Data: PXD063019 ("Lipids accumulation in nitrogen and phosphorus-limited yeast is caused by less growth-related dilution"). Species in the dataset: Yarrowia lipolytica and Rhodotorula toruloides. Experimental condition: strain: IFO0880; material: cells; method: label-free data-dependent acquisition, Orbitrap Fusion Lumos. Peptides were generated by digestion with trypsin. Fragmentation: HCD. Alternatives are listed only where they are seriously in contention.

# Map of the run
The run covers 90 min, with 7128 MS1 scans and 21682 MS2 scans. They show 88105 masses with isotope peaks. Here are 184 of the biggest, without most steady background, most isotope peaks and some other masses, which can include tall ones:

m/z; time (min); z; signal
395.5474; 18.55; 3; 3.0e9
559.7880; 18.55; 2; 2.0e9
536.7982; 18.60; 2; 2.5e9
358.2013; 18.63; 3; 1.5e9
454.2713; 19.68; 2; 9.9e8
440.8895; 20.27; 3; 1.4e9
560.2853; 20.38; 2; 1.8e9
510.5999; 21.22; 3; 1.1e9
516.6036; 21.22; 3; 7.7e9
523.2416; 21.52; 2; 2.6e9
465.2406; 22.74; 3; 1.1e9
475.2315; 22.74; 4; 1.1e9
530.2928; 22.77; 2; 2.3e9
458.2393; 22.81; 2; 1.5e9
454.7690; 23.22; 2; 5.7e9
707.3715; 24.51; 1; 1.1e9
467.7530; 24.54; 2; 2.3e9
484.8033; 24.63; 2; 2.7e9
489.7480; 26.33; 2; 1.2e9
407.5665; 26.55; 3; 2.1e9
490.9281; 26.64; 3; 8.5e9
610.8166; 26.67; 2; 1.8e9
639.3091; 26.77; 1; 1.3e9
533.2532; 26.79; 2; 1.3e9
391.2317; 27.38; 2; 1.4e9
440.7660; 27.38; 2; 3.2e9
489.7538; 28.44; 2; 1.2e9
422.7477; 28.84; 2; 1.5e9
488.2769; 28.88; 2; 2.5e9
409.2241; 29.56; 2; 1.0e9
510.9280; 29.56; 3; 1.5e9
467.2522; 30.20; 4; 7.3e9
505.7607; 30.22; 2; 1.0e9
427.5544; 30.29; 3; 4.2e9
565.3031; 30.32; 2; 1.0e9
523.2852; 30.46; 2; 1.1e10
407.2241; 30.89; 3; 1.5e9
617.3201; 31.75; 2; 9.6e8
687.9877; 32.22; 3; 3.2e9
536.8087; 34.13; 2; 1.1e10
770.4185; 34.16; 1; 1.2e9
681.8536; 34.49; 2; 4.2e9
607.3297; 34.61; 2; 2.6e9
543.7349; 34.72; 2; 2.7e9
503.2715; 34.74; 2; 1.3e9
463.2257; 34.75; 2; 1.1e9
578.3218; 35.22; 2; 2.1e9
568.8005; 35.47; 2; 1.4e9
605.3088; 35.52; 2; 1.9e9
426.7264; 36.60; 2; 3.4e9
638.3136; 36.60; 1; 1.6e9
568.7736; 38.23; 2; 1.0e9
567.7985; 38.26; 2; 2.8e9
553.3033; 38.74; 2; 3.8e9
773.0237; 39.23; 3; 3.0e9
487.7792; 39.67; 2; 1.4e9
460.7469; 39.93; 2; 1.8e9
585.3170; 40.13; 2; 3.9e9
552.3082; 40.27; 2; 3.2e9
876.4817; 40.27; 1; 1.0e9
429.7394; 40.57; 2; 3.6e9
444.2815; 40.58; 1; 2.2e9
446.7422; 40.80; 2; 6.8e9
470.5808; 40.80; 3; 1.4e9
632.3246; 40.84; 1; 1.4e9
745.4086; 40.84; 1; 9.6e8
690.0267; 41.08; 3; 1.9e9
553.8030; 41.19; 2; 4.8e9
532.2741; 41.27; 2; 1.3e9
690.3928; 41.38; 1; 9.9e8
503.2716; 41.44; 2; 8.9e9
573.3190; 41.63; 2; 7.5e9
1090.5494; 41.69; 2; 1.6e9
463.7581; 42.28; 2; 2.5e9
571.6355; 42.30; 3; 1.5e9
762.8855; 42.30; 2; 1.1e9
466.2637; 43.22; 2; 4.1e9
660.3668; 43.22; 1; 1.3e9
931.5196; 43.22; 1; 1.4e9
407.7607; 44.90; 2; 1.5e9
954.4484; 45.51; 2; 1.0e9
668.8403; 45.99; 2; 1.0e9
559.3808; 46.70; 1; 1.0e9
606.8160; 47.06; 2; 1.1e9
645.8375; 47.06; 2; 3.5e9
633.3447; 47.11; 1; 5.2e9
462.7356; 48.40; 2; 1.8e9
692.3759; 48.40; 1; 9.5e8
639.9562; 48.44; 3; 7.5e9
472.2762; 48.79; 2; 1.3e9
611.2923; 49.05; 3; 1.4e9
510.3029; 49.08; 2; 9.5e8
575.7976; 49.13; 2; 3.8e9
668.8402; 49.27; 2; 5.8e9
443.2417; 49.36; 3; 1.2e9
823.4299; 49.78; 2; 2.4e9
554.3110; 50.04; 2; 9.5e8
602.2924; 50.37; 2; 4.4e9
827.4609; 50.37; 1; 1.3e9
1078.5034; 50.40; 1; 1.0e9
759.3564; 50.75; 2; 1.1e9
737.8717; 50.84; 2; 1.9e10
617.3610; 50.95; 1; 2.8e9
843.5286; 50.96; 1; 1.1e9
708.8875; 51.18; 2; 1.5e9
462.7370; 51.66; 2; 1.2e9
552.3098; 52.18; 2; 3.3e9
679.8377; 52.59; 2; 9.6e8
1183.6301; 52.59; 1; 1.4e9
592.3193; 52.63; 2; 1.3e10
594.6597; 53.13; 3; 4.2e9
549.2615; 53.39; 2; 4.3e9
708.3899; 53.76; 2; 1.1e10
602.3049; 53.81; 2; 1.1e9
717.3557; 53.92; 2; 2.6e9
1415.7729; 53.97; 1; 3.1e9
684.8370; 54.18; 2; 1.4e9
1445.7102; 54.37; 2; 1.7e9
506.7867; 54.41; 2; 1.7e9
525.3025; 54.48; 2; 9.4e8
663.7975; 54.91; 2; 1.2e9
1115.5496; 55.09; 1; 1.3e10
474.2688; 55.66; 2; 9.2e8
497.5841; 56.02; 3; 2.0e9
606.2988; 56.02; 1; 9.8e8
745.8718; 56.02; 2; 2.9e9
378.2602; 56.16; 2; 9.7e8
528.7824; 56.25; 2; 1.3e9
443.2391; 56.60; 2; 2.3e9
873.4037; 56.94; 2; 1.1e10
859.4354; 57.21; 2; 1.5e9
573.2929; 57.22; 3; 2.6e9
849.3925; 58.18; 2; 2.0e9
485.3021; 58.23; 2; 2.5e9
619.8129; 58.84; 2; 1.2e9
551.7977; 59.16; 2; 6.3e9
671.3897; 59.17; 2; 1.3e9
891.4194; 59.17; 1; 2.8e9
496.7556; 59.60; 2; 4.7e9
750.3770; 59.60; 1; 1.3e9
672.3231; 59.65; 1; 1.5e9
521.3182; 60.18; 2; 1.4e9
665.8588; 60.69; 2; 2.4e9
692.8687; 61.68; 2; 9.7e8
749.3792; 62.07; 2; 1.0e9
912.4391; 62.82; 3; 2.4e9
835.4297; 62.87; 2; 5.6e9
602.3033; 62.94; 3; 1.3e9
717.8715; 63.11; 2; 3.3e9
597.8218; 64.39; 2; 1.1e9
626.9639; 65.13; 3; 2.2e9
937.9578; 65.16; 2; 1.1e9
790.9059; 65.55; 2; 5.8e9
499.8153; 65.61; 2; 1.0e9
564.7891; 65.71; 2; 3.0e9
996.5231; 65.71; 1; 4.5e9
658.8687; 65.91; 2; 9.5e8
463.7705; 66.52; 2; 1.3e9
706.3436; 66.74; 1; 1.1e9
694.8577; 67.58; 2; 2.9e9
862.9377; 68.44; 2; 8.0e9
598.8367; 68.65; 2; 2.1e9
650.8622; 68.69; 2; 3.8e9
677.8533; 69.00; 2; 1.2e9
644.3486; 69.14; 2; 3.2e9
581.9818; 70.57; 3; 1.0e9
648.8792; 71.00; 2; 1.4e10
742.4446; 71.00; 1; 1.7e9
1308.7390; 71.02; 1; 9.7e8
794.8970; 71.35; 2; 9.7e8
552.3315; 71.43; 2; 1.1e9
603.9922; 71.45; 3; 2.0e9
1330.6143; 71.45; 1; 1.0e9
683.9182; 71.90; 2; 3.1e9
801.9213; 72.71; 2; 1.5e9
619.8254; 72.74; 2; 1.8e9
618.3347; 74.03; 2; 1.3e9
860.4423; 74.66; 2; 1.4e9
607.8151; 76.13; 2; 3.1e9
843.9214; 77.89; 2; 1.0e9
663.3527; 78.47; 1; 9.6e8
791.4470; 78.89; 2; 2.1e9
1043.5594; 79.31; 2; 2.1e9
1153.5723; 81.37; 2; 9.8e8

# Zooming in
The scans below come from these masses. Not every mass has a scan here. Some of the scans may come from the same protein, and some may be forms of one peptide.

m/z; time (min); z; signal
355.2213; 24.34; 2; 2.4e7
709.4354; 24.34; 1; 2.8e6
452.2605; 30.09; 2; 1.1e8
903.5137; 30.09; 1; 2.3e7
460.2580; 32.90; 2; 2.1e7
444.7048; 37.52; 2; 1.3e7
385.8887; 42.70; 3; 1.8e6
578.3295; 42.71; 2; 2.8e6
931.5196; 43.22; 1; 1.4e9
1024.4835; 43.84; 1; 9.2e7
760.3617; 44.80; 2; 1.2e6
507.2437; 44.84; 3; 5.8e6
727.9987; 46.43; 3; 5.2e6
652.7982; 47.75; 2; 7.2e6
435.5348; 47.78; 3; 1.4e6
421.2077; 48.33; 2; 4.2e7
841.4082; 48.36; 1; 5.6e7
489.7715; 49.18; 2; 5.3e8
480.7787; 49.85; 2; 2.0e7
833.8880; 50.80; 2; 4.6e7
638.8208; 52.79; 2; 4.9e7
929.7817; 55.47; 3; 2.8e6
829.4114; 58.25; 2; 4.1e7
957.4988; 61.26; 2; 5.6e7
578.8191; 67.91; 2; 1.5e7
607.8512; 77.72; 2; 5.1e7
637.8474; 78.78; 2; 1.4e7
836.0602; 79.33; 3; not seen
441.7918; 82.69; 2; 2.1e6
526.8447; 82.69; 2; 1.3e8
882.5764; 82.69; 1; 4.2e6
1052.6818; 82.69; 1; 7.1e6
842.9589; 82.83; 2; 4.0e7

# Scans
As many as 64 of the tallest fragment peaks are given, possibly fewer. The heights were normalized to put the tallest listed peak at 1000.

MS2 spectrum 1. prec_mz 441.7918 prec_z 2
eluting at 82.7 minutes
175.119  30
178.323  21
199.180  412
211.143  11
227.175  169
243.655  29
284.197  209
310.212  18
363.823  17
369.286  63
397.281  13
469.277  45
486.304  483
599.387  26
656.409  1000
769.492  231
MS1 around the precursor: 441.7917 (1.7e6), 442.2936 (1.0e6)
Best match: ILGLPLTR
Confidence: secure, 99%
From: acetylornithine transaminase (AAT19DRAFT_14878, A0A2T0A927)
Fragment assignments:
ion	m/z
y1	175.12
a2	199.18
int LP	211.14
b2	227.18
y4(2+)	243.66
b3	284.20
a4	369.29
b4	397.28
y4-NH3	469.28
y4	486.30
y5	599.39
y6	656.41
y7	769.49

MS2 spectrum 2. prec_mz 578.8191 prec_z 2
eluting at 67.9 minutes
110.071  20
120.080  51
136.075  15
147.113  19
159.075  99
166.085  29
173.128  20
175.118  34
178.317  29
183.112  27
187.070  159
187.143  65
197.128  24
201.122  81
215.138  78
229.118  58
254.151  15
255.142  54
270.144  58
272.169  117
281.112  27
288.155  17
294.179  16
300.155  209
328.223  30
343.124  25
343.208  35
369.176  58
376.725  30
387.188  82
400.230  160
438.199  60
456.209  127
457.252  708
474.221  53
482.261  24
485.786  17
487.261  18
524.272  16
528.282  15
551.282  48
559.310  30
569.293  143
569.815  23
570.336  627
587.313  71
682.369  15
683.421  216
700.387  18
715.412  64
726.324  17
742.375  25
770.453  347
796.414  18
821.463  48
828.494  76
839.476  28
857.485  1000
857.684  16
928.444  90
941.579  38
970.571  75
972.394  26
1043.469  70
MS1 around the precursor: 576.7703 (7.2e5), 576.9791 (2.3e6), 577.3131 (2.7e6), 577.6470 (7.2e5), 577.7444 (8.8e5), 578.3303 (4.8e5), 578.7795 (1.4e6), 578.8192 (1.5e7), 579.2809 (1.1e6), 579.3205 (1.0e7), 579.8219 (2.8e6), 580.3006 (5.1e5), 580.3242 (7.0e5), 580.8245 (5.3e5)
Best match: DAISSLIGGAPR
Confidence: uncertain, 50%
Alternatives: DAISSLLGGAPR - uncertain, 50%
The sequence fits with Ile and with Leu.
From: Putative signal sequence binding protein (FGENESH: predicted gene_9.52, A0A0K3CK94)
Fragment assignments (first sequence):
ion	m/z
a2	159.08
int IS-CO	173.13
y1	175.12
int IS-H2O	183.11
b2	187.07
int IS	201.12
y2-NH3	255.14
int ISS-H2O	270.14
y2	272.17
int ISS	288.16
b3	300.16
y3	343.21
b4-H2O	369.18
y8-H2O(2+)	376.73
b4	387.19
y4	400.23
b5-H2O	456.21
y5	457.25
b5	474.22
y10(2+)	485.79
b6-H2O	569.29
precursor-H2O(2+)	569.82
y6	570.34
b7-H2O	682.37
y7	683.42
b7	700.39
y8	770.45
b9-H2O	796.41
y9-H2O	839.48
y9	857.49
y10	970.57

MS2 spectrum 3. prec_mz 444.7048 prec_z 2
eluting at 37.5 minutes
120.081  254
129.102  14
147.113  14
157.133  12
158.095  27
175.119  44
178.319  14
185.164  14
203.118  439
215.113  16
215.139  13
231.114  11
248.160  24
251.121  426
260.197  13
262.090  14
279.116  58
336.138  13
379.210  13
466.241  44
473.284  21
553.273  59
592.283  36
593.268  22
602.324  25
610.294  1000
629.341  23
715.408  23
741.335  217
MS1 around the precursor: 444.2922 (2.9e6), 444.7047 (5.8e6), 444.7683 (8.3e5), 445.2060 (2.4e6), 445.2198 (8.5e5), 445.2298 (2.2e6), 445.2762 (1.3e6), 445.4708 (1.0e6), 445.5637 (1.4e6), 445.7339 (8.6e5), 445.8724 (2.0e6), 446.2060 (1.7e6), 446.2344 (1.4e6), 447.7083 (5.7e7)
Best match: FMGSSGFR
Confidence: secure, 99%
From: Putative signal sequence binding protein (FGENESH: predicted gene_9.52, A0A0K3CK94)
Fragment assignments:
ion	m/z
immonium F	120.08
y1-NH3	158.10
y1	175.12
a2	251.12
b2	279.12
b3	336.14
y3	379.21
y4	466.24
y5	553.27
y6-H2O	592.28
y6-NH3	593.27
y6	610.29
y7	741.34

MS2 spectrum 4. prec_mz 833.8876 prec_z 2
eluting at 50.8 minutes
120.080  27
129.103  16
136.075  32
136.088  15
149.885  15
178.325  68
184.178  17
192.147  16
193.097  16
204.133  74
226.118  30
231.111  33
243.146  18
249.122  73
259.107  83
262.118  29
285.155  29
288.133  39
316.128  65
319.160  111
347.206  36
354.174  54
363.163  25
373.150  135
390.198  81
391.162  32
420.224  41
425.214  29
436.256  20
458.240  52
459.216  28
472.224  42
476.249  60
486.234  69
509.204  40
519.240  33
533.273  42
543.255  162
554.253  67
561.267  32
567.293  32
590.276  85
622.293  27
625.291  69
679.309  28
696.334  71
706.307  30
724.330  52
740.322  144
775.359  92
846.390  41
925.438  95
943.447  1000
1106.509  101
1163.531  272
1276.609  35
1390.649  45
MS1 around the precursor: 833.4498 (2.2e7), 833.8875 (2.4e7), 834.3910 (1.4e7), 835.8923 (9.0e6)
Best match: EFGGLGYPAGQAEAN(+0.98)GK
Confidence: secure, 99%
From: acetylornithine transaminase (AAT19DRAFT_14878, A0A2T0A927)
Fragment assignments:
ion	m/z
immonium F	120.08
y1-H2O	129.10
immonium Y	136.08
y2	204.13
int PAG	226.12
a2	249.12
b2-H2O	259.11
int FGG	262.12
int GGLG	285.16
b3-H2O	316.13
y3	319.16
int PAGQ	354.17
a4	363.16
b4-H2O	373.15
y4	390.20
b4	391.16
int PAGQA	425.21
y10(2+)	472.22
b5-H2O	486.23
y5	519.24
a6	533.27
b6-H2O	543.26
int PAGQAE	554.25
b6	561.27
y6	590.28
a7	696.33
b7	724.33
y8	775.36
y9	846.39
y10-H2O	925.44
y10	943.45
y11	1106.51
y12	1163.53
y13	1276.61
y15	1390.65

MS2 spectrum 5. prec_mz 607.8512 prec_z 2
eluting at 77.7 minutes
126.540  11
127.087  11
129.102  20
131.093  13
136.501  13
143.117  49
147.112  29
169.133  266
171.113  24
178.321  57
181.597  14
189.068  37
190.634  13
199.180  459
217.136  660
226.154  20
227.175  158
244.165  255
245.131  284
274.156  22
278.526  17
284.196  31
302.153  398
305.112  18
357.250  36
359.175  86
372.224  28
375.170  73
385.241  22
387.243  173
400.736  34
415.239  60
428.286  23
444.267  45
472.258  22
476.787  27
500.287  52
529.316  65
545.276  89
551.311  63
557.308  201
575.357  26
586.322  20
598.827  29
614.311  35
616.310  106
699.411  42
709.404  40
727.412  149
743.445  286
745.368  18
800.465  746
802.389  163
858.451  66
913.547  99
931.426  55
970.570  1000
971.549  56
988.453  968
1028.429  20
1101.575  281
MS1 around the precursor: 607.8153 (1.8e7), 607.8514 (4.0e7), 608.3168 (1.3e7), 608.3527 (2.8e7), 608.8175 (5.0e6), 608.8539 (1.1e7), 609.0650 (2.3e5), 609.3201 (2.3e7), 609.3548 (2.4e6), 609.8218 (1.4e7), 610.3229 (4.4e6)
Best match: LMGIGPAFAIPK
Confidence: favoured, 65%
Alternatives: IMGIGPAFAIPK - outside chance, 35%
The sequence fits with Ile and with Leu.
From: RHTO0S02e14972g1_1 (RHTO0S_02e14972g, A0A061AK10)
Fragment assignments (first sequence):
ion	m/z
y1-H2O	129.10
int GI-CO	143.12
y1	147.11
int GI	171.11
int MG	189.07
a2	217.14
y2-H2O	226.15
y2	244.17
b2	245.13
a3	274.16
b3	302.15
y3	357.25
int MGIG	359.18
y7(2+)	372.22
a4	387.24
y8(2+)	400.74
b4	415.24
y4	428.29
b5	472.26
int PAFAI	500.29
y11(2+)	551.31
y5	575.36
y7	743.45
y8	800.47
b9	858.45
y9	913.55
y10	970.57

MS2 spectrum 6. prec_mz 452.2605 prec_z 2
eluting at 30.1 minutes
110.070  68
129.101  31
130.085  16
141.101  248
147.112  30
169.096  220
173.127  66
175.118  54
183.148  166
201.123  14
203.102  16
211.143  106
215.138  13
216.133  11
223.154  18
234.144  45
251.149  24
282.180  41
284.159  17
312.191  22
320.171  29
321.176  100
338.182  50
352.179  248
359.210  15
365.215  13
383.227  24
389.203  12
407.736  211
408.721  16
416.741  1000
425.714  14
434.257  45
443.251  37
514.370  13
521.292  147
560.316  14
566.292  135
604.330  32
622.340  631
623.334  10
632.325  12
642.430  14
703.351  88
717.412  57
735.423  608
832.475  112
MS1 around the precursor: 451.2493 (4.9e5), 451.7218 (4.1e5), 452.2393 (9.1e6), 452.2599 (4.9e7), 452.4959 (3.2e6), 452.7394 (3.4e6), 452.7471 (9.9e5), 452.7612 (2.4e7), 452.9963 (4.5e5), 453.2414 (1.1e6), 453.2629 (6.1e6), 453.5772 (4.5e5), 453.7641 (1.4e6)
Best match: APLTSISSK
Confidence: secure, 99%
From: Methionine aminopeptidase 2 (FGENESH: predicted gene_1.464, A0A0K3C6Y3)
Fragment assignments:
ion	m/z
y1-H2O	129.10
y1-NH3	130.09
a2	141.10
y1	147.11
b2	169.10
int SI-CO	173.13
int PL-CO	183.15
int SI	201.12
int PL	211.14
int LT	215.14
y2-H2O	216.13
y2	234.14
b3	282.18
int PLT	312.19
y3	321.18
y7-H2O(2+)	359.21
b4-H2O	365.22
b4	383.23
int TSIS	389.20
y8-H2O(2+)	407.74
y8(2+)	416.74
y4	434.26
precursor-H2O(2+)	443.25
y5	521.29
y6-H2O	604.33
y6	622.34
y7-H2O	717.41
y7	735.42
y8	832.48

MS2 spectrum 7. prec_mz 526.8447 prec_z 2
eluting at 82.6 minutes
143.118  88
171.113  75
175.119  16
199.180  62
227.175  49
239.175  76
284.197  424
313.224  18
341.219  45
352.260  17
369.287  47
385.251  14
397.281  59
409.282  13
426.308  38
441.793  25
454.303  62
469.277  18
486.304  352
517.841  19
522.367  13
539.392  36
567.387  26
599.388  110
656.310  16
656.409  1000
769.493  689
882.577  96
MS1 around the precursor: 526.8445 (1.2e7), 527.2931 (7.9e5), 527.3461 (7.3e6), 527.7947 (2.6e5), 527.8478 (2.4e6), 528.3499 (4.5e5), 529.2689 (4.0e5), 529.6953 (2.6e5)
Relative to scan 1, the neutral mass is about 170.11 Da heavier. The two peak together, so the shorter may have broken off the longer in the ion source. Recurring here: scan 1's y1, y4, y5, y6 and y7. Moved by the same mass: that scan's b2 to 397.28 (b4 here), b3 to 454.30 (b5 here), b4 to 567.39 (b6 here).
Best match: GLILGLPLTR
Confidence: secure, 99%
From: acetylornithine transaminase (AAT19DRAFT_14878, A0A2T0A927)
Fragment assignments:
ion	m/z
a2	143.12
b2	171.11
y1	175.12
int LI-CO	199.18
int LI	227.18
b3	284.20
a4	369.29
y7(2+)	385.25
b4	397.28
a5	426.31
y8(2+)	441.79
b5	454.30
y4-NH3	469.28
y4	486.30
precursor-H2O(2+)	517.84
a6	539.39
b6	567.39
y5	599.39
y6	656.41
y7	769.49
y8	882.58

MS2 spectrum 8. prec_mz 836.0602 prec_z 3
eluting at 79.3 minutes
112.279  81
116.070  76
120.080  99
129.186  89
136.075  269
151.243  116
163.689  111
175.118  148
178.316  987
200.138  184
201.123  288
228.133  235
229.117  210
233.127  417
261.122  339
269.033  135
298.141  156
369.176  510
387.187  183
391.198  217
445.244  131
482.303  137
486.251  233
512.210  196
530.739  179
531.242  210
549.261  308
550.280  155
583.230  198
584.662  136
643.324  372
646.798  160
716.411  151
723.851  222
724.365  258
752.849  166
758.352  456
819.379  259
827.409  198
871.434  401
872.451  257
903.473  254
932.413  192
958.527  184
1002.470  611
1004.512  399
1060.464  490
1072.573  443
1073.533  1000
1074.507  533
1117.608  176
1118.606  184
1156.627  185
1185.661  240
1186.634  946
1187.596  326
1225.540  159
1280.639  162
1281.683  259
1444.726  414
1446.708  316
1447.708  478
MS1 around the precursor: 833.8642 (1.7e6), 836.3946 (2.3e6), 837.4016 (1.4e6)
Best match: AESHSPPPEQPYLAMLDYYAAR
Confidence: probable, 90%
From: Proteophosphoglycan ppg4 (FGENESH: predicted gene_7.255, A0A0K3CE43)
Fragment assignments:
ion	m/z
immonium Y	136.08
y1	175.12
int PYLA	445.24
b5	512.21
b10(2+)	530.74
b10(2+) M+1	531.24
y5	643.32
y12(2+)	723.85
b14(2+)	752.85
y6	758.35
y7	871.43
b9	932.41
y8	1002.47
b10	1060.46
y12	1446.71
y12 M+1	1447.71

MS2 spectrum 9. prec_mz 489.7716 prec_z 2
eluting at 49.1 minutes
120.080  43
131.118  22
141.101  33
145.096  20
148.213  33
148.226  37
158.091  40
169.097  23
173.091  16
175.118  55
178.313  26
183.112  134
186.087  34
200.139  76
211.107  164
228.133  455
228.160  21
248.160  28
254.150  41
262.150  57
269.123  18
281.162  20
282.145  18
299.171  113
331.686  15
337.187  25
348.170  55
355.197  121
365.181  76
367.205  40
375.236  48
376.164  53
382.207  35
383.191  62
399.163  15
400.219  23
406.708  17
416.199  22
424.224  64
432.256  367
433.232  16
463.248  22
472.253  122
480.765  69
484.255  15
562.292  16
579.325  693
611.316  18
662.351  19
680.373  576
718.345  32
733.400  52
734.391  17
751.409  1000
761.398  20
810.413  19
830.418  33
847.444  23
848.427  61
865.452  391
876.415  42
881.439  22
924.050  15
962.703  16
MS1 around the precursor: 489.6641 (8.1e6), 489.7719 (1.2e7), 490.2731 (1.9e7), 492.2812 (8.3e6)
Best match: VQAFSASLR
Confidence: uncertain, 55%
From: GDP-Man:alpha-1,3-mannosyltransferase, glycosyltransferase family 69 protein (Rt10032_c04g1812, A0A511KCT8), if the peptide is right
Fragment assignments:
ion	m/z
immonium F	120.08
y1-NH3	158.09
y1	175.12
a2	200.14
b2-NH3	211.11
b2	228.13
b3-H2O	281.16
b3-NH3	282.15
b3	299.17
y6-H2O(2+)	331.69
y7-H2O(2+)	367.21
y3	375.24
precursor-H2O(2+)	480.77
y6-H2O	662.35
y6	680.37
y7-H2O	733.40
y7-NH3	734.39
y7	751.41

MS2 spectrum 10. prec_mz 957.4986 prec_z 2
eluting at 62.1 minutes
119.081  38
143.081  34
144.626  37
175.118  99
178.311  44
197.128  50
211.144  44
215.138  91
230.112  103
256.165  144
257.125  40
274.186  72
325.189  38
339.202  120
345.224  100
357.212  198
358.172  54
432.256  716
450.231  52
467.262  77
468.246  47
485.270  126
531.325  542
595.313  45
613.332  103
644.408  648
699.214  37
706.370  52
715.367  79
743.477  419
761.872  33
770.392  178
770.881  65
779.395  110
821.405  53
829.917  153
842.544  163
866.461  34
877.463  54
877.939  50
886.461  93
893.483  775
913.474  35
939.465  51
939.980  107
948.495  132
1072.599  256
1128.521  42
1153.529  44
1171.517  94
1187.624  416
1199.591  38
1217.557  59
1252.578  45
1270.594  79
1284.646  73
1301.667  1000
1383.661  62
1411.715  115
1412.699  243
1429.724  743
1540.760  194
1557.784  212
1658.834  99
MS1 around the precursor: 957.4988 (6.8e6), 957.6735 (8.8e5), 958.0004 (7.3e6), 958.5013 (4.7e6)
Best match: AALTQQNDDDVVIVSAVR
Confidence: secure, 99%
From: RHTO0S02e14972g1_1 (RHTO0S_02e14972g, A0A061AK10)
Fragment assignments:
ion	m/z
b2	143.08
y1	175.12
int LT-H2O	197.13
int LT	215.14
int TQ	230.11
b3	256.17
int QQ	257.13
y2	274.19
b4-H2O	339.20
y3	345.22
b4	357.21
int TQQ	358.17
y4	432.26
b5-H2O	467.26
b5-NH3	468.25
b5	485.27
y5	531.33
b6-H2O	595.31
b6	613.33
y6	644.41
y13(2+)	715.37
y7	743.48
y14-H2O(2+)	770.39
y14-NH3(2+)	770.88
y14(2+)	779.40
y15-NH3(2+)	821.41
y15(2+)	829.92
y8	842.54
y16-H2O(2+)	877.46
y16(2+)	886.46
y17-NH3(2+)	913.47
precursor-H2O(2+)	948.50
y10	1072.60
b11	1171.52
y11	1187.62
b12-H2O	1252.58
b12	1270.59
y12-NH3	1284.65
y12	1301.67
b13	1383.66
y13-H2O	1411.72
y13-NH3	1412.70
y13	1429.72
y14-NH3	1540.76
y14	1557.78
y15	1658.83

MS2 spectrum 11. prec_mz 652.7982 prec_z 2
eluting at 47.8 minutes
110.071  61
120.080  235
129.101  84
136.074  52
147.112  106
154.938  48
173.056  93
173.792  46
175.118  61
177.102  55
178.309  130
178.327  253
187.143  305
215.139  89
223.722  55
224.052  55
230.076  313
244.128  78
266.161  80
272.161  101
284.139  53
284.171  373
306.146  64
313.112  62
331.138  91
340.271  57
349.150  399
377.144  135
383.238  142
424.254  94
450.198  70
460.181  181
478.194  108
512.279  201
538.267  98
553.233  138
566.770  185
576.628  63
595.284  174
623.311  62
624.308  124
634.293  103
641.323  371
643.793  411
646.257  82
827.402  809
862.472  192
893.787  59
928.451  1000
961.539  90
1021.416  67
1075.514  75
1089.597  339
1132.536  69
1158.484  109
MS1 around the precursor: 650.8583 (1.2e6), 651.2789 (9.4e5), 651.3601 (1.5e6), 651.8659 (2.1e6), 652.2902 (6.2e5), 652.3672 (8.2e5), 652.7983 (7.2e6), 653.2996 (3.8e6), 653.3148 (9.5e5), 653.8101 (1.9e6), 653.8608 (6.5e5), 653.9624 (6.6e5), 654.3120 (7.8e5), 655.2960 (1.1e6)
Best match: DGGFTWEEVHK
Confidence: secure, 99%
From: Putative signal sequence binding protein (FGENESH: predicted gene_9.52, A0A0K3CK94)
Fragment assignments:
ion	m/z
immonium H	110.07
immonium F	120.08
y1-H2O	129.10
y1	147.11
b2	173.06
b3	230.08
y2-H2O	266.16
y2	284.17
int GFT	306.15
a4	349.15
b4	377.14
y3	383.24
a5	450.20
b5-H2O	460.18
b5	478.19
y4	512.28
y8(2+)	538.27
y9(2+)	566.77
y10(2+)	595.28
y5-H2O	623.31
y5	641.32
precursor-H2O(2+)	643.79
b6-H2O	646.26
y6	827.40
y7	928.45
b9	1021.42
y8	1075.51
y9	1132.54
b10	1158.48

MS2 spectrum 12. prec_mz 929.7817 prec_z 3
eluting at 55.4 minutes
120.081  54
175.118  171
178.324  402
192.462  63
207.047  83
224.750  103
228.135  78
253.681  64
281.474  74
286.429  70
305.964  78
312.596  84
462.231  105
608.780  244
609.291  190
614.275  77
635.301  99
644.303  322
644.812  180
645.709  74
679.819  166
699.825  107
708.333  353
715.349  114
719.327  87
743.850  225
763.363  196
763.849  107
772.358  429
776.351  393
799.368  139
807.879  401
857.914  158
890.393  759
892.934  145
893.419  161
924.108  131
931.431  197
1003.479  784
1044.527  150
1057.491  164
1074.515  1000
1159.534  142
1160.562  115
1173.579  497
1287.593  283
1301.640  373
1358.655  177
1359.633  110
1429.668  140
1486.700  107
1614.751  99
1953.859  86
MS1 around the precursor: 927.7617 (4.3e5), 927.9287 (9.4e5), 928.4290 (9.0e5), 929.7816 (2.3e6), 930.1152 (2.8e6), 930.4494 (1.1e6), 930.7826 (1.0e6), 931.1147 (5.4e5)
Best match: RLEGQMSEIDGAAGAGAVALNGEQASER
Confidence: secure, 99%
From: Conserved oligomeric Golgi complex subunit 5 (FGENESH: predicted gene_11.326, A0A0K3CJW8)
Fragment assignments:
ion	m/z
y1	175.12
int LN	228.14
y4	462.23
b11(2+)	608.78
b12-H2O(2+)	635.30
b12(2+)	644.30
b13(2+)	679.82
b14-NH3(2+)	699.83
b14(2+)	708.33
b6	715.35
y6	719.33
b15(2+)	743.85
b16-H2O(2+)	763.36
b16-NH3(2+)	763.85
b16(2+)	772.36
y7	776.35
b17-NH3(2+)	799.37
b17(2+)	807.88
y8	890.39
b19(2+)	892.93
precursor-NH3(3+)	924.11
b8	931.43
y9	1003.48
b9	1044.53
y10-NH3	1057.49
y10	1074.52
b10	1159.53
y11	1173.58
b12	1287.59
y13	1301.64
b13	1358.66
b15	1486.70
b17	1614.75

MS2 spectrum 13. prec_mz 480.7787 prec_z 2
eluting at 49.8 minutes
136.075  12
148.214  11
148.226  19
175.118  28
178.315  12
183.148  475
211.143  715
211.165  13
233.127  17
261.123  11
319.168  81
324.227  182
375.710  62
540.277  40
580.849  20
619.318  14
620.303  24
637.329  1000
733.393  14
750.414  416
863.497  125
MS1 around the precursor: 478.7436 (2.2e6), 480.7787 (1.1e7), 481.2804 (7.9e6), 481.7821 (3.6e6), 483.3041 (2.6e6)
Best match: PLLPYTTR
Confidence: secure, 99%
From: Putative signal sequence binding protein (FGENESH: predicted gene_9.52, A0A0K3CK94)
Fragment assignments:
ion	m/z
immonium Y	136.08
y1	175.12
a2	183.15
b2	211.14
int PY-CO	233.13
int PY	261.12
y5(2+)	319.17
b3	324.23
y6(2+)	375.71
y4	540.28
y5-H2O	619.32
y5-NH3	620.30
y5	637.33
y6-NH3	733.39
y6	750.41
y7	863.50

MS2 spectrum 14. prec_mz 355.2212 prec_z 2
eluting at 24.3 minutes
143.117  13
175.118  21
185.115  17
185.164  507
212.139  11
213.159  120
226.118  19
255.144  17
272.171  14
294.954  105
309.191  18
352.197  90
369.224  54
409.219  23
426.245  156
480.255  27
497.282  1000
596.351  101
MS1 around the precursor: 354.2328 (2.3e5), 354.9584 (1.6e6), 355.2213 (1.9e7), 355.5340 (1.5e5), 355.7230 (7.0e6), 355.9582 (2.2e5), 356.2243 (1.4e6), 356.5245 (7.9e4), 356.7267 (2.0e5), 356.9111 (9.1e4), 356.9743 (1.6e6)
Best match: LVAGPPR
Confidence: secure, 99%
From: acetylornithine transaminase (AAT19DRAFT_14878, A0A2T0A927)
Fragment assignments:
ion	m/z
y1	175.12
a2	185.16
b2	213.16
int AGP	226.12
y2-NH3	255.14
y2	272.17
y3-NH3	352.20
y3	369.22
y4-NH3	409.22
y4	426.25
y5-NH3	480.26
y5	497.28
y6	596.35

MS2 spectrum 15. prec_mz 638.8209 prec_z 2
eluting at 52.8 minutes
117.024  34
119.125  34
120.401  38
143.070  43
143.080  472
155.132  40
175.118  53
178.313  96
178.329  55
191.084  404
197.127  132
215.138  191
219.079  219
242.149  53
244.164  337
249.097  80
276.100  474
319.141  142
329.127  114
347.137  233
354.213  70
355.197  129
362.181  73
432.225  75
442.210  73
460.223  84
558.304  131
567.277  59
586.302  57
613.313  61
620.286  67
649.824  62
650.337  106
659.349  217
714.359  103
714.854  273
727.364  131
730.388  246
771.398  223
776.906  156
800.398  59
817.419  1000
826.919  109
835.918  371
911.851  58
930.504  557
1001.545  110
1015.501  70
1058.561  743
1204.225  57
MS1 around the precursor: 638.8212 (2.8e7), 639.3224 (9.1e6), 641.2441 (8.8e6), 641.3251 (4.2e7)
Best match: SMGALSATWQPK
Confidence: secure, 99%
From: acetylornithine transaminase (AAT19DRAFT_14878, A0A2T0A927)
Fragment assignments:
ion	m/z
a2	191.08
b2	219.08
int GAL	242.15
y2	244.16
b3	276.10
a4	319.14
b4-H2O	329.13
b4	347.14
y3-H2O	354.21
y3-NH3	355.20
a5	432.23
b5-H2O	442.21
b5	460.22
y4	558.30
y11-H2O(2+)	586.30
y5	659.35
y6	730.39
y7-NH3	800.40
y7	817.42
y8	930.50
y9	1001.55
y10	1058.56

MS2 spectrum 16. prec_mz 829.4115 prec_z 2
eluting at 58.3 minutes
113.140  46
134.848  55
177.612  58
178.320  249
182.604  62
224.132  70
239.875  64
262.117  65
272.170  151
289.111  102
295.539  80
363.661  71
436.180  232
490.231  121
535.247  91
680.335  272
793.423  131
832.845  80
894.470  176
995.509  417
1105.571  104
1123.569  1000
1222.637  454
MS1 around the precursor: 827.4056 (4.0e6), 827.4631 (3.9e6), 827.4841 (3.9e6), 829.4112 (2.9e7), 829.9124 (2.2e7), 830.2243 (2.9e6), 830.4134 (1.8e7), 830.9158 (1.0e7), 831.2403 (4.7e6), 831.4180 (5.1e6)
Best match: SSNFVQTTLSTGYPR
Confidence: secure, 99%
From: Conserved oligomeric Golgi complex subunit 5 (FGENESH: predicted gene_11.326, A0A0K3CJW8)
Fragment assignments:
ion	m/z
int NF	262.12
y2	272.17
b3	289.11
b4	436.18
b5	535.25
y6	680.34
y7	793.42
y8	894.47
y9	995.51
y10-H2O	1105.57
y10	1123.57
y11	1222.64

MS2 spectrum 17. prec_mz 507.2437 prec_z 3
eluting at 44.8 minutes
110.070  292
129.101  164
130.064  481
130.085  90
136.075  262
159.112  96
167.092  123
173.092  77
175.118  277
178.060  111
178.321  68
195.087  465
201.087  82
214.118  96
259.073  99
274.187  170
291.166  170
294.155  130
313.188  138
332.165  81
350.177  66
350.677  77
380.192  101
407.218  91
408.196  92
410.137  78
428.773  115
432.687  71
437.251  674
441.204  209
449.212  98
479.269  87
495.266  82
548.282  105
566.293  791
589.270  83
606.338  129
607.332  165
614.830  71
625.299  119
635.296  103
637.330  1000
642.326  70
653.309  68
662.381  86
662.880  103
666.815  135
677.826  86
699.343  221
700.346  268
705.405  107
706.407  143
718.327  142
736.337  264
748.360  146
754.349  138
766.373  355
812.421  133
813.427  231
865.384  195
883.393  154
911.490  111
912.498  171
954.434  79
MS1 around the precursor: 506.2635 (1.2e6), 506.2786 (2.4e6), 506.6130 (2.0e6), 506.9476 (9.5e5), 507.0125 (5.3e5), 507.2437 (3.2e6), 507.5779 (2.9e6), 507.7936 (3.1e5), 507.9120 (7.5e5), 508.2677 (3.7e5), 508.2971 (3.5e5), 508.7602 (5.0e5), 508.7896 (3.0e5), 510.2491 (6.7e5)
Best match: ELHSWTEAEYVR
Confidence: secure, 99%
From: Conserved oligomeric Golgi complex subunit 5 (FGENESH: predicted gene_11.326, A0A0K3CJW8)
Fragment assignments:
ion	m/z
immonium H	110.07
immonium Y	136.08
int EA-CO	173.09
y1	175.12
int EA	201.09
y2	274.19
b3	380.19
y3	437.25
b4-H2O	449.21
y4-H2O	548.28
y4	566.29
b5-H2O	635.30
y5	637.33
b5	653.31
b6-H2O	736.34
y6-H2O	748.36
b6	754.35
y6	766.37
b7-H2O	865.38
b7	883.39
b8	954.43

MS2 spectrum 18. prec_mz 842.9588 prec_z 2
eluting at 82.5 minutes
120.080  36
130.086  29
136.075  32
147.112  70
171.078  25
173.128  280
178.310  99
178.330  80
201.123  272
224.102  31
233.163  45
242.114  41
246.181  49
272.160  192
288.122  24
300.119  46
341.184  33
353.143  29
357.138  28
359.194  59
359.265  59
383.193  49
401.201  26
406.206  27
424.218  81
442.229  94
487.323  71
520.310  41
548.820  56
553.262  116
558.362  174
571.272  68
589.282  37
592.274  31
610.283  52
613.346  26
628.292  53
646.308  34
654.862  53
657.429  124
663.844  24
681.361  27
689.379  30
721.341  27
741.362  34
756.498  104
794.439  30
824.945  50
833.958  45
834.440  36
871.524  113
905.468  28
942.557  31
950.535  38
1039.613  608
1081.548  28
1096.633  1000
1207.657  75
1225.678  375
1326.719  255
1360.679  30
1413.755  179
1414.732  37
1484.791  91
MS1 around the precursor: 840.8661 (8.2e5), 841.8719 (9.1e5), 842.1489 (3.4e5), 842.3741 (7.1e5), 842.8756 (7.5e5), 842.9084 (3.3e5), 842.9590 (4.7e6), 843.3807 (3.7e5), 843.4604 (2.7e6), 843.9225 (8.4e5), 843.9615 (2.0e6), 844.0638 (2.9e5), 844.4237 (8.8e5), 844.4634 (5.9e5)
Best match: SLASTEGPADVVAQLVK
Confidence: secure, 99%
From: Neuroguidin-like protein (FGENESH: predicted gene_1.176, A0A0K3C795)
Fragment assignments:
ion	m/z
y1-NH3	130.09
y1	147.11
a2	173.13
b2	201.12
y2	246.18
b3	272.16
b4-H2O	341.18
b4	359.19
y3	359.27
int PADV	383.19
b5-H2O	442.23
y4	487.32
y10(2+)	520.31
y11(2+)	548.82
y5	558.36
b6-H2O	571.27
b6	589.28
y12(2+)	613.35
b7-H2O	628.29
b7	646.31
y13-H2O(2+)	654.86
y6	657.43
y7	756.50
precursor-H2O(2+)	833.96
precursor-NH3(2+)	834.44
y8	871.52
y9	942.56
y10	1039.61
y11	1096.63
y12-H2O	1207.66
y12	1225.68
y13	1326.72
y14	1413.76
y15	1484.79

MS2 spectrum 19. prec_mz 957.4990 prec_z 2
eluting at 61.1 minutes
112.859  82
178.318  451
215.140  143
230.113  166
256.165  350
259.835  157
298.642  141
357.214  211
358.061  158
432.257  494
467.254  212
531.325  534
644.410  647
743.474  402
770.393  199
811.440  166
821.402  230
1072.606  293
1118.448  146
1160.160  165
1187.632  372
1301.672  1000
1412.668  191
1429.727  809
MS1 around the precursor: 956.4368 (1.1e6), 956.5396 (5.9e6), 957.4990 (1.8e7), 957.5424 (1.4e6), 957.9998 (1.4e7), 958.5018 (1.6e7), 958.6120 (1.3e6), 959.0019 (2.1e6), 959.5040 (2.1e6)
Same precursor as scan 10. Recurring here: that scan's y4, y5, y6, y7, y10, y11, y12 and y13.
Best match: AALTQQNDDDVVIVSAVR
Confidence: secure, 99%
From: RHTO0S02e14972g1_1 (RHTO0S_02e14972g, A0A061AK10)
Fragment assignments:
ion	m/z
int LT	215.14
int TQ	230.11
b3	256.17
b4	357.21
y4	432.26
y5	531.33
y6	644.41
y7	743.47
y14-H2O(2+)	770.39
y15-NH3(2+)	821.40
y10	1072.61
y11	1187.63
y12	1301.67
y13	1429.73

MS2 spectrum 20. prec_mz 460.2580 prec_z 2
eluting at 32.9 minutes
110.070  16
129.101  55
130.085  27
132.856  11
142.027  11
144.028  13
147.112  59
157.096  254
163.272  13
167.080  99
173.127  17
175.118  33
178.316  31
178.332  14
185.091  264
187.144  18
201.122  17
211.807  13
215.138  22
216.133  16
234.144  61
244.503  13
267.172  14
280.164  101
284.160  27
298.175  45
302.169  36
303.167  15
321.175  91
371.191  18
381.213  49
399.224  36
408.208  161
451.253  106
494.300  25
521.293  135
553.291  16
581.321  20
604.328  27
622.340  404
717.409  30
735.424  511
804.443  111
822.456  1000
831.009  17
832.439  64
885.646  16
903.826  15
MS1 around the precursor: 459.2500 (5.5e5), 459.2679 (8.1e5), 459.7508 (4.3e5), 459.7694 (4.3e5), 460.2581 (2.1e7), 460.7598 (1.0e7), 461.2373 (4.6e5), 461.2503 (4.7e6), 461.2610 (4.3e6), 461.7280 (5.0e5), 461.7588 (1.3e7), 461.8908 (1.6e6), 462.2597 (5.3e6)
Compared with scan 6, the neutral mass is about 16.00 Da heavier. Shared peaks include scan 6's y1, y2, y3, y5, y6 and y7. Shifted by that mass: that scan's b2 to 185.09, b3 to 298.18, b4 to 399.22.
Best match: AP(+15.99)LTSISSK
Confidence: favoured, 70%
From: Methionine aminopeptidase 2 (FGENESH: predicted gene_1.464, A0A0K3C6Y3), if the peptide is right
Fragment assignments:
ion	m/z
y1-H2O	129.10
y1-NH3	130.09
y1	147.11
a2	157.10
b2-H2O	167.08
int SI-CO	173.13
b2	185.09
int LT-CO	187.14
int SI	201.12
int LT	215.14
y2-H2O	216.13
y2	234.14
b3-H2O	280.16
int LTS-H2O	284.16
b3	298.18
int LTS	302.17
y3-H2O	303.17
y3	321.18
b4-H2O	381.21
b4	399.22
precursor-H2O(2+)	451.25
y5	521.29
b6-H2O	581.32
y6-H2O	604.33
y6	622.34
y7-H2O	717.41
y7	735.42

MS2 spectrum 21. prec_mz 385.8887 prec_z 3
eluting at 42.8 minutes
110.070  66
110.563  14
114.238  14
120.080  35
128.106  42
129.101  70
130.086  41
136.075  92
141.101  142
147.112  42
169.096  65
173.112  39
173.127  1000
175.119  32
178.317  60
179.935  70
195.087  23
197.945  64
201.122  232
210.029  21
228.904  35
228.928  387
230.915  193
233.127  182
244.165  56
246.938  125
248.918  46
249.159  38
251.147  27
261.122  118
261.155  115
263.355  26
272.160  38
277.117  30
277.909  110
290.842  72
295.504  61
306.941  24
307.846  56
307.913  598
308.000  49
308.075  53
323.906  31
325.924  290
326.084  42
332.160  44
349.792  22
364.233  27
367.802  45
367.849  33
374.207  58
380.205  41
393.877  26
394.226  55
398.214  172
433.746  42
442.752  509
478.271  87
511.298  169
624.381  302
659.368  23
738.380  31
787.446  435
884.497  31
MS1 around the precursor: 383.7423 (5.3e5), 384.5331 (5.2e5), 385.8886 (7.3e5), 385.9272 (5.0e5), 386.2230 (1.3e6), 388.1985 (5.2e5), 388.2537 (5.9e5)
Best match: SIAPYIIHGGK
Confidence: secure, 99%
From: Methionine aminopeptidase 2 (FGENESH: predicted gene_1.464, A0A0K3C6Y3)
Fragment assignments:
ion	m/z
immonium H	110.07
y1-H2O	129.10
y1-NH3	130.09
immonium Y	136.08
int AP-CO	141.10
y1	147.11
int AP	169.10
a2	173.13
int HG	195.09
b2	201.12
int PY-CO	233.13
a3	244.17
int PY	261.12
y3	261.16
b3	272.16
y8(3+)	295.50
int APY	332.16
int IIH	364.23
int PYI	374.21
y4-H2O	380.21
y7(2+)	394.23
y4	398.21
y8(2+)	442.75
y9(2+)	478.27
y5	511.30
y6	624.38
y7	787.45
y8	884.50

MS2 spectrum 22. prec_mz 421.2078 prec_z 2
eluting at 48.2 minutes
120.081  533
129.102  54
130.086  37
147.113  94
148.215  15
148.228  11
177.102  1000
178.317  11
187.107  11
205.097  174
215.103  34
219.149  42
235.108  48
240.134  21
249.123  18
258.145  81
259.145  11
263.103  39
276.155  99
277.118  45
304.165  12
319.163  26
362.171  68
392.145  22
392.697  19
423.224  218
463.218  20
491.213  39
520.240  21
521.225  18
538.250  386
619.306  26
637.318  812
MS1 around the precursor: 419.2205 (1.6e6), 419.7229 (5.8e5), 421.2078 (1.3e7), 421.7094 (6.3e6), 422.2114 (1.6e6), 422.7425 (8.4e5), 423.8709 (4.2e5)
Best match: GFVDFEK
Confidence: secure, 99%
From: Putative signal sequence binding protein (FGENESH: predicted gene_9.52, A0A0K3CK94)
Fragment assignments:
ion	m/z
immonium F	120.08
y1-H2O	129.10
y1-NH3	130.09
y1	147.11
a2	177.10
int VD-CO	187.11
b2	205.10
int VD	215.10
int DF-CO	235.11
int FE-CO	249.12
y2-H2O	258.15
int DF	263.10
y2	276.16
int FE	277.12
b3	304.17
y5(2+)	319.16
int FVD	362.17
int DFE	392.15
y6(2+)	392.70
y3	423.22
int VDFE	491.21
y4-H2O	520.24
y4-NH3	521.23
y4	538.25
y5-H2O	619.31
y5	637.32

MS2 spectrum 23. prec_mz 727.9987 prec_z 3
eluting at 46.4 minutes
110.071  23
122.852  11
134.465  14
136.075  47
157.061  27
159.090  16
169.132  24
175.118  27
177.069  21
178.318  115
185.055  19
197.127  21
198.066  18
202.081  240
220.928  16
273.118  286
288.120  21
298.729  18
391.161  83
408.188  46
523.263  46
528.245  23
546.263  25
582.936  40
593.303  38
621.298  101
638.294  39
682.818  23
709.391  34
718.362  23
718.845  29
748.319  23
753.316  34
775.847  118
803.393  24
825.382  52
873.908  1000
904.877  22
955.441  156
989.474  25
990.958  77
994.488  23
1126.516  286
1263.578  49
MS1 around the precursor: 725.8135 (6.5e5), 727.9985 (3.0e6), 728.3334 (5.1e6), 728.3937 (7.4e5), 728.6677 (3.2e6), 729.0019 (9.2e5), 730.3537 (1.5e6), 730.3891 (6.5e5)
Best match: SNAYPVGETHPYLN(+0.98)DNAYR
Confidence: secure, 98%
From: Methionine aminopeptidase 2 (FGENESH: predicted gene_1.464, A0A0K3C6Y3)
Fragment assignments:
ion	m/z
immonium H	110.07
immonium Y	136.08
int PV-CO	169.13
y1	175.12
b2-NH3	185.06
int PV	197.13
b2	202.08
b3	273.12
int GET	288.12
y4	523.26
int PVGETH	621.30
y5	638.29
y11(2+)	682.82
y6	753.32
y13(2+)	775.85
y14(2+)	825.38
y15(2+)	873.91
y16(2+)	955.44
y17(2+)	990.96
y9	1126.52
y10	1263.58

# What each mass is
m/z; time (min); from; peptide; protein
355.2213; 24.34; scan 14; LVAGPPR; acetylornithine transaminase (A0A2T0A927)
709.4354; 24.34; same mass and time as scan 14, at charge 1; LVAGPPR; acetylornithine transaminase (A0A2T0A927)
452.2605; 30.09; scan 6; APLTSISSK; Methionine aminopeptidase 2 (A0A0K3C6Y3)
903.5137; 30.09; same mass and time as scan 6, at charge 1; APLTSISSK; Methionine aminopeptidase 2 (A0A0K3C6Y3)
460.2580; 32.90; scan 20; AP(+15.99)LTSISSK (uncertain); Methionine aminopeptidase 2 (A0A0K3C6Y3), if the peptide is right
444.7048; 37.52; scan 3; FMGSSGFR; Putative signal sequence binding protein (A0A0K3CK94)
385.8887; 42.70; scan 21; SIAPYIIHGGK; Methionine aminopeptidase 2 (A0A0K3C6Y3)
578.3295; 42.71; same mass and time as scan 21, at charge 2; SIAPYIIHGGK; Methionine aminopeptidase 2 (A0A0K3C6Y3)
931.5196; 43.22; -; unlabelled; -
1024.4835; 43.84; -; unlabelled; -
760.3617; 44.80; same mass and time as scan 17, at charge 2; ELHSWTEAEYVR; Conserved oligomeric Golgi complex subunit 5 (A0A0K3CJW8)
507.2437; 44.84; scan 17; ELHSWTEAEYVR; Conserved oligomeric Golgi complex subunit 5 (A0A0K3CJW8)
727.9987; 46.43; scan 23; SNAYPVGETHPYLN(+0.98)DNAYR; Methionine aminopeptidase 2 (A0A0K3C6Y3)
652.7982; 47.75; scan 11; DGGFTWEEVHK; Putative signal sequence binding protein (A0A0K3CK94)
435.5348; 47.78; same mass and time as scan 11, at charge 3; DGGFTWEEVHK; Putative signal sequence binding protein (A0A0K3CK94)
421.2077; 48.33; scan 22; GFVDFEK; Putative signal sequence binding protein (A0A0K3CK94)
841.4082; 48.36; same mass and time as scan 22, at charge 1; GFVDFEK; Putative signal sequence binding protein (A0A0K3CK94)
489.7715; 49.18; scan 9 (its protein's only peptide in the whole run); VQAFSASLR (uncertain); GDP-Man:alpha-1,3-mannosyltransferase, glycosyltransferase family 69 protein (A0A511KCT8), if the peptide is right (rests on one peptide)
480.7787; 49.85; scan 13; PLLPYTTR; Putative signal sequence binding protein (A0A0K3CK94)
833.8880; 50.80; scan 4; EFGGLGYPAGQAEAN(+0.98)GK; acetylornithine transaminase (A0A2T0A927)
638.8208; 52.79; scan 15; SMGALSATWQPK; acetylornithine transaminase (A0A2T0A927)
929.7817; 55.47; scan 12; RLEGQMSEIDGAAGAGAVALNGEQASER; Conserved oligomeric Golgi complex subunit 5 (A0A0K3CJW8)
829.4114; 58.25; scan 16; SSNFVQTTLSTGYPR; Conserved oligomeric Golgi complex subunit 5 (A0A0K3CJW8)
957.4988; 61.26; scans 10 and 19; AALTQQNDDDVVIVSAVR; RHTO0S02e14972g1_1 (A0A061AK10)
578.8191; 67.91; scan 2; DAISSLIGGAPR (I or L uncertain); Putative signal sequence binding protein (A0A0K3CK94)
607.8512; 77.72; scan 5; LMGIGPAFAIPK (I or L uncertain); RHTO0S02e14972g1_1 (A0A061AK10)
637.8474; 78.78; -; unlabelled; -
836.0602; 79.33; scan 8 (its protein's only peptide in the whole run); AESHSPPPEQPYLAMLDYYAAR; Proteophosphoglycan ppg4 (A0A0K3CE43) (rests on one peptide)
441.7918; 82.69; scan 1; ILGLPLTR; acetylornithine transaminase (A0A2T0A927)
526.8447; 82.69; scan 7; GLILGLPLTR; acetylornithine transaminase (A0A2T0A927)
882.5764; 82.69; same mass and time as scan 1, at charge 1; ILGLPLTR; acetylornithine transaminase (A0A2T0A927)
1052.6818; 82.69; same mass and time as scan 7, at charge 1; GLILGLPLTR; acetylornithine transaminase (A0A2T0A927)
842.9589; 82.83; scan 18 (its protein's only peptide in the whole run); SLASTEGPADVVAQLVK; Neuroguidin-like protein (A0A0K3C795) (rests on one peptide)

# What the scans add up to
- Scans 1, 4, 7, 14 and 15: 5 peptides of acetylornithine transaminase (AAT19DRAFT_14878, A0A2T0A927). These scans cover residues 151-167, 233-244, 422-428 and 431-440 of its 500 residues.
- Scans 2, 3, 11, 13 and 22: 5 peptides of Putative signal sequence binding protein (FGENESH: predicted gene_9.52, A0A0K3CK94). These scans cover residues 185-192, 235-246, 705-712, 1050-1056 and 1166-1176 of its 1506 residues.
- Scans 5, 10 and 19: 2 peptides of RHTO0S02e14972g1_1 (RHTO0S_02e14972g, A0A061AK10). These scans cover residues 25-42 and 316-327 of its 422 residues.
- Scans 6, 21 and 23: 3 peptides of Methionine aminopeptidase 2 (FGENESH: predicted gene_1.464, A0A0K3C6Y3). These scans cover residues 91-109, 299-309 and 367-375 of its 455 residues. Scan 20 may belong here too.
- Scans 12, 16 and 17: 3 peptides of Conserved oligomeric Golgi complex subunit 5 (FGENESH: predicted gene_11.326, A0A0K3CJW8). These scans cover residues 172-199, 428-442 and 813-824 of its 887 residues.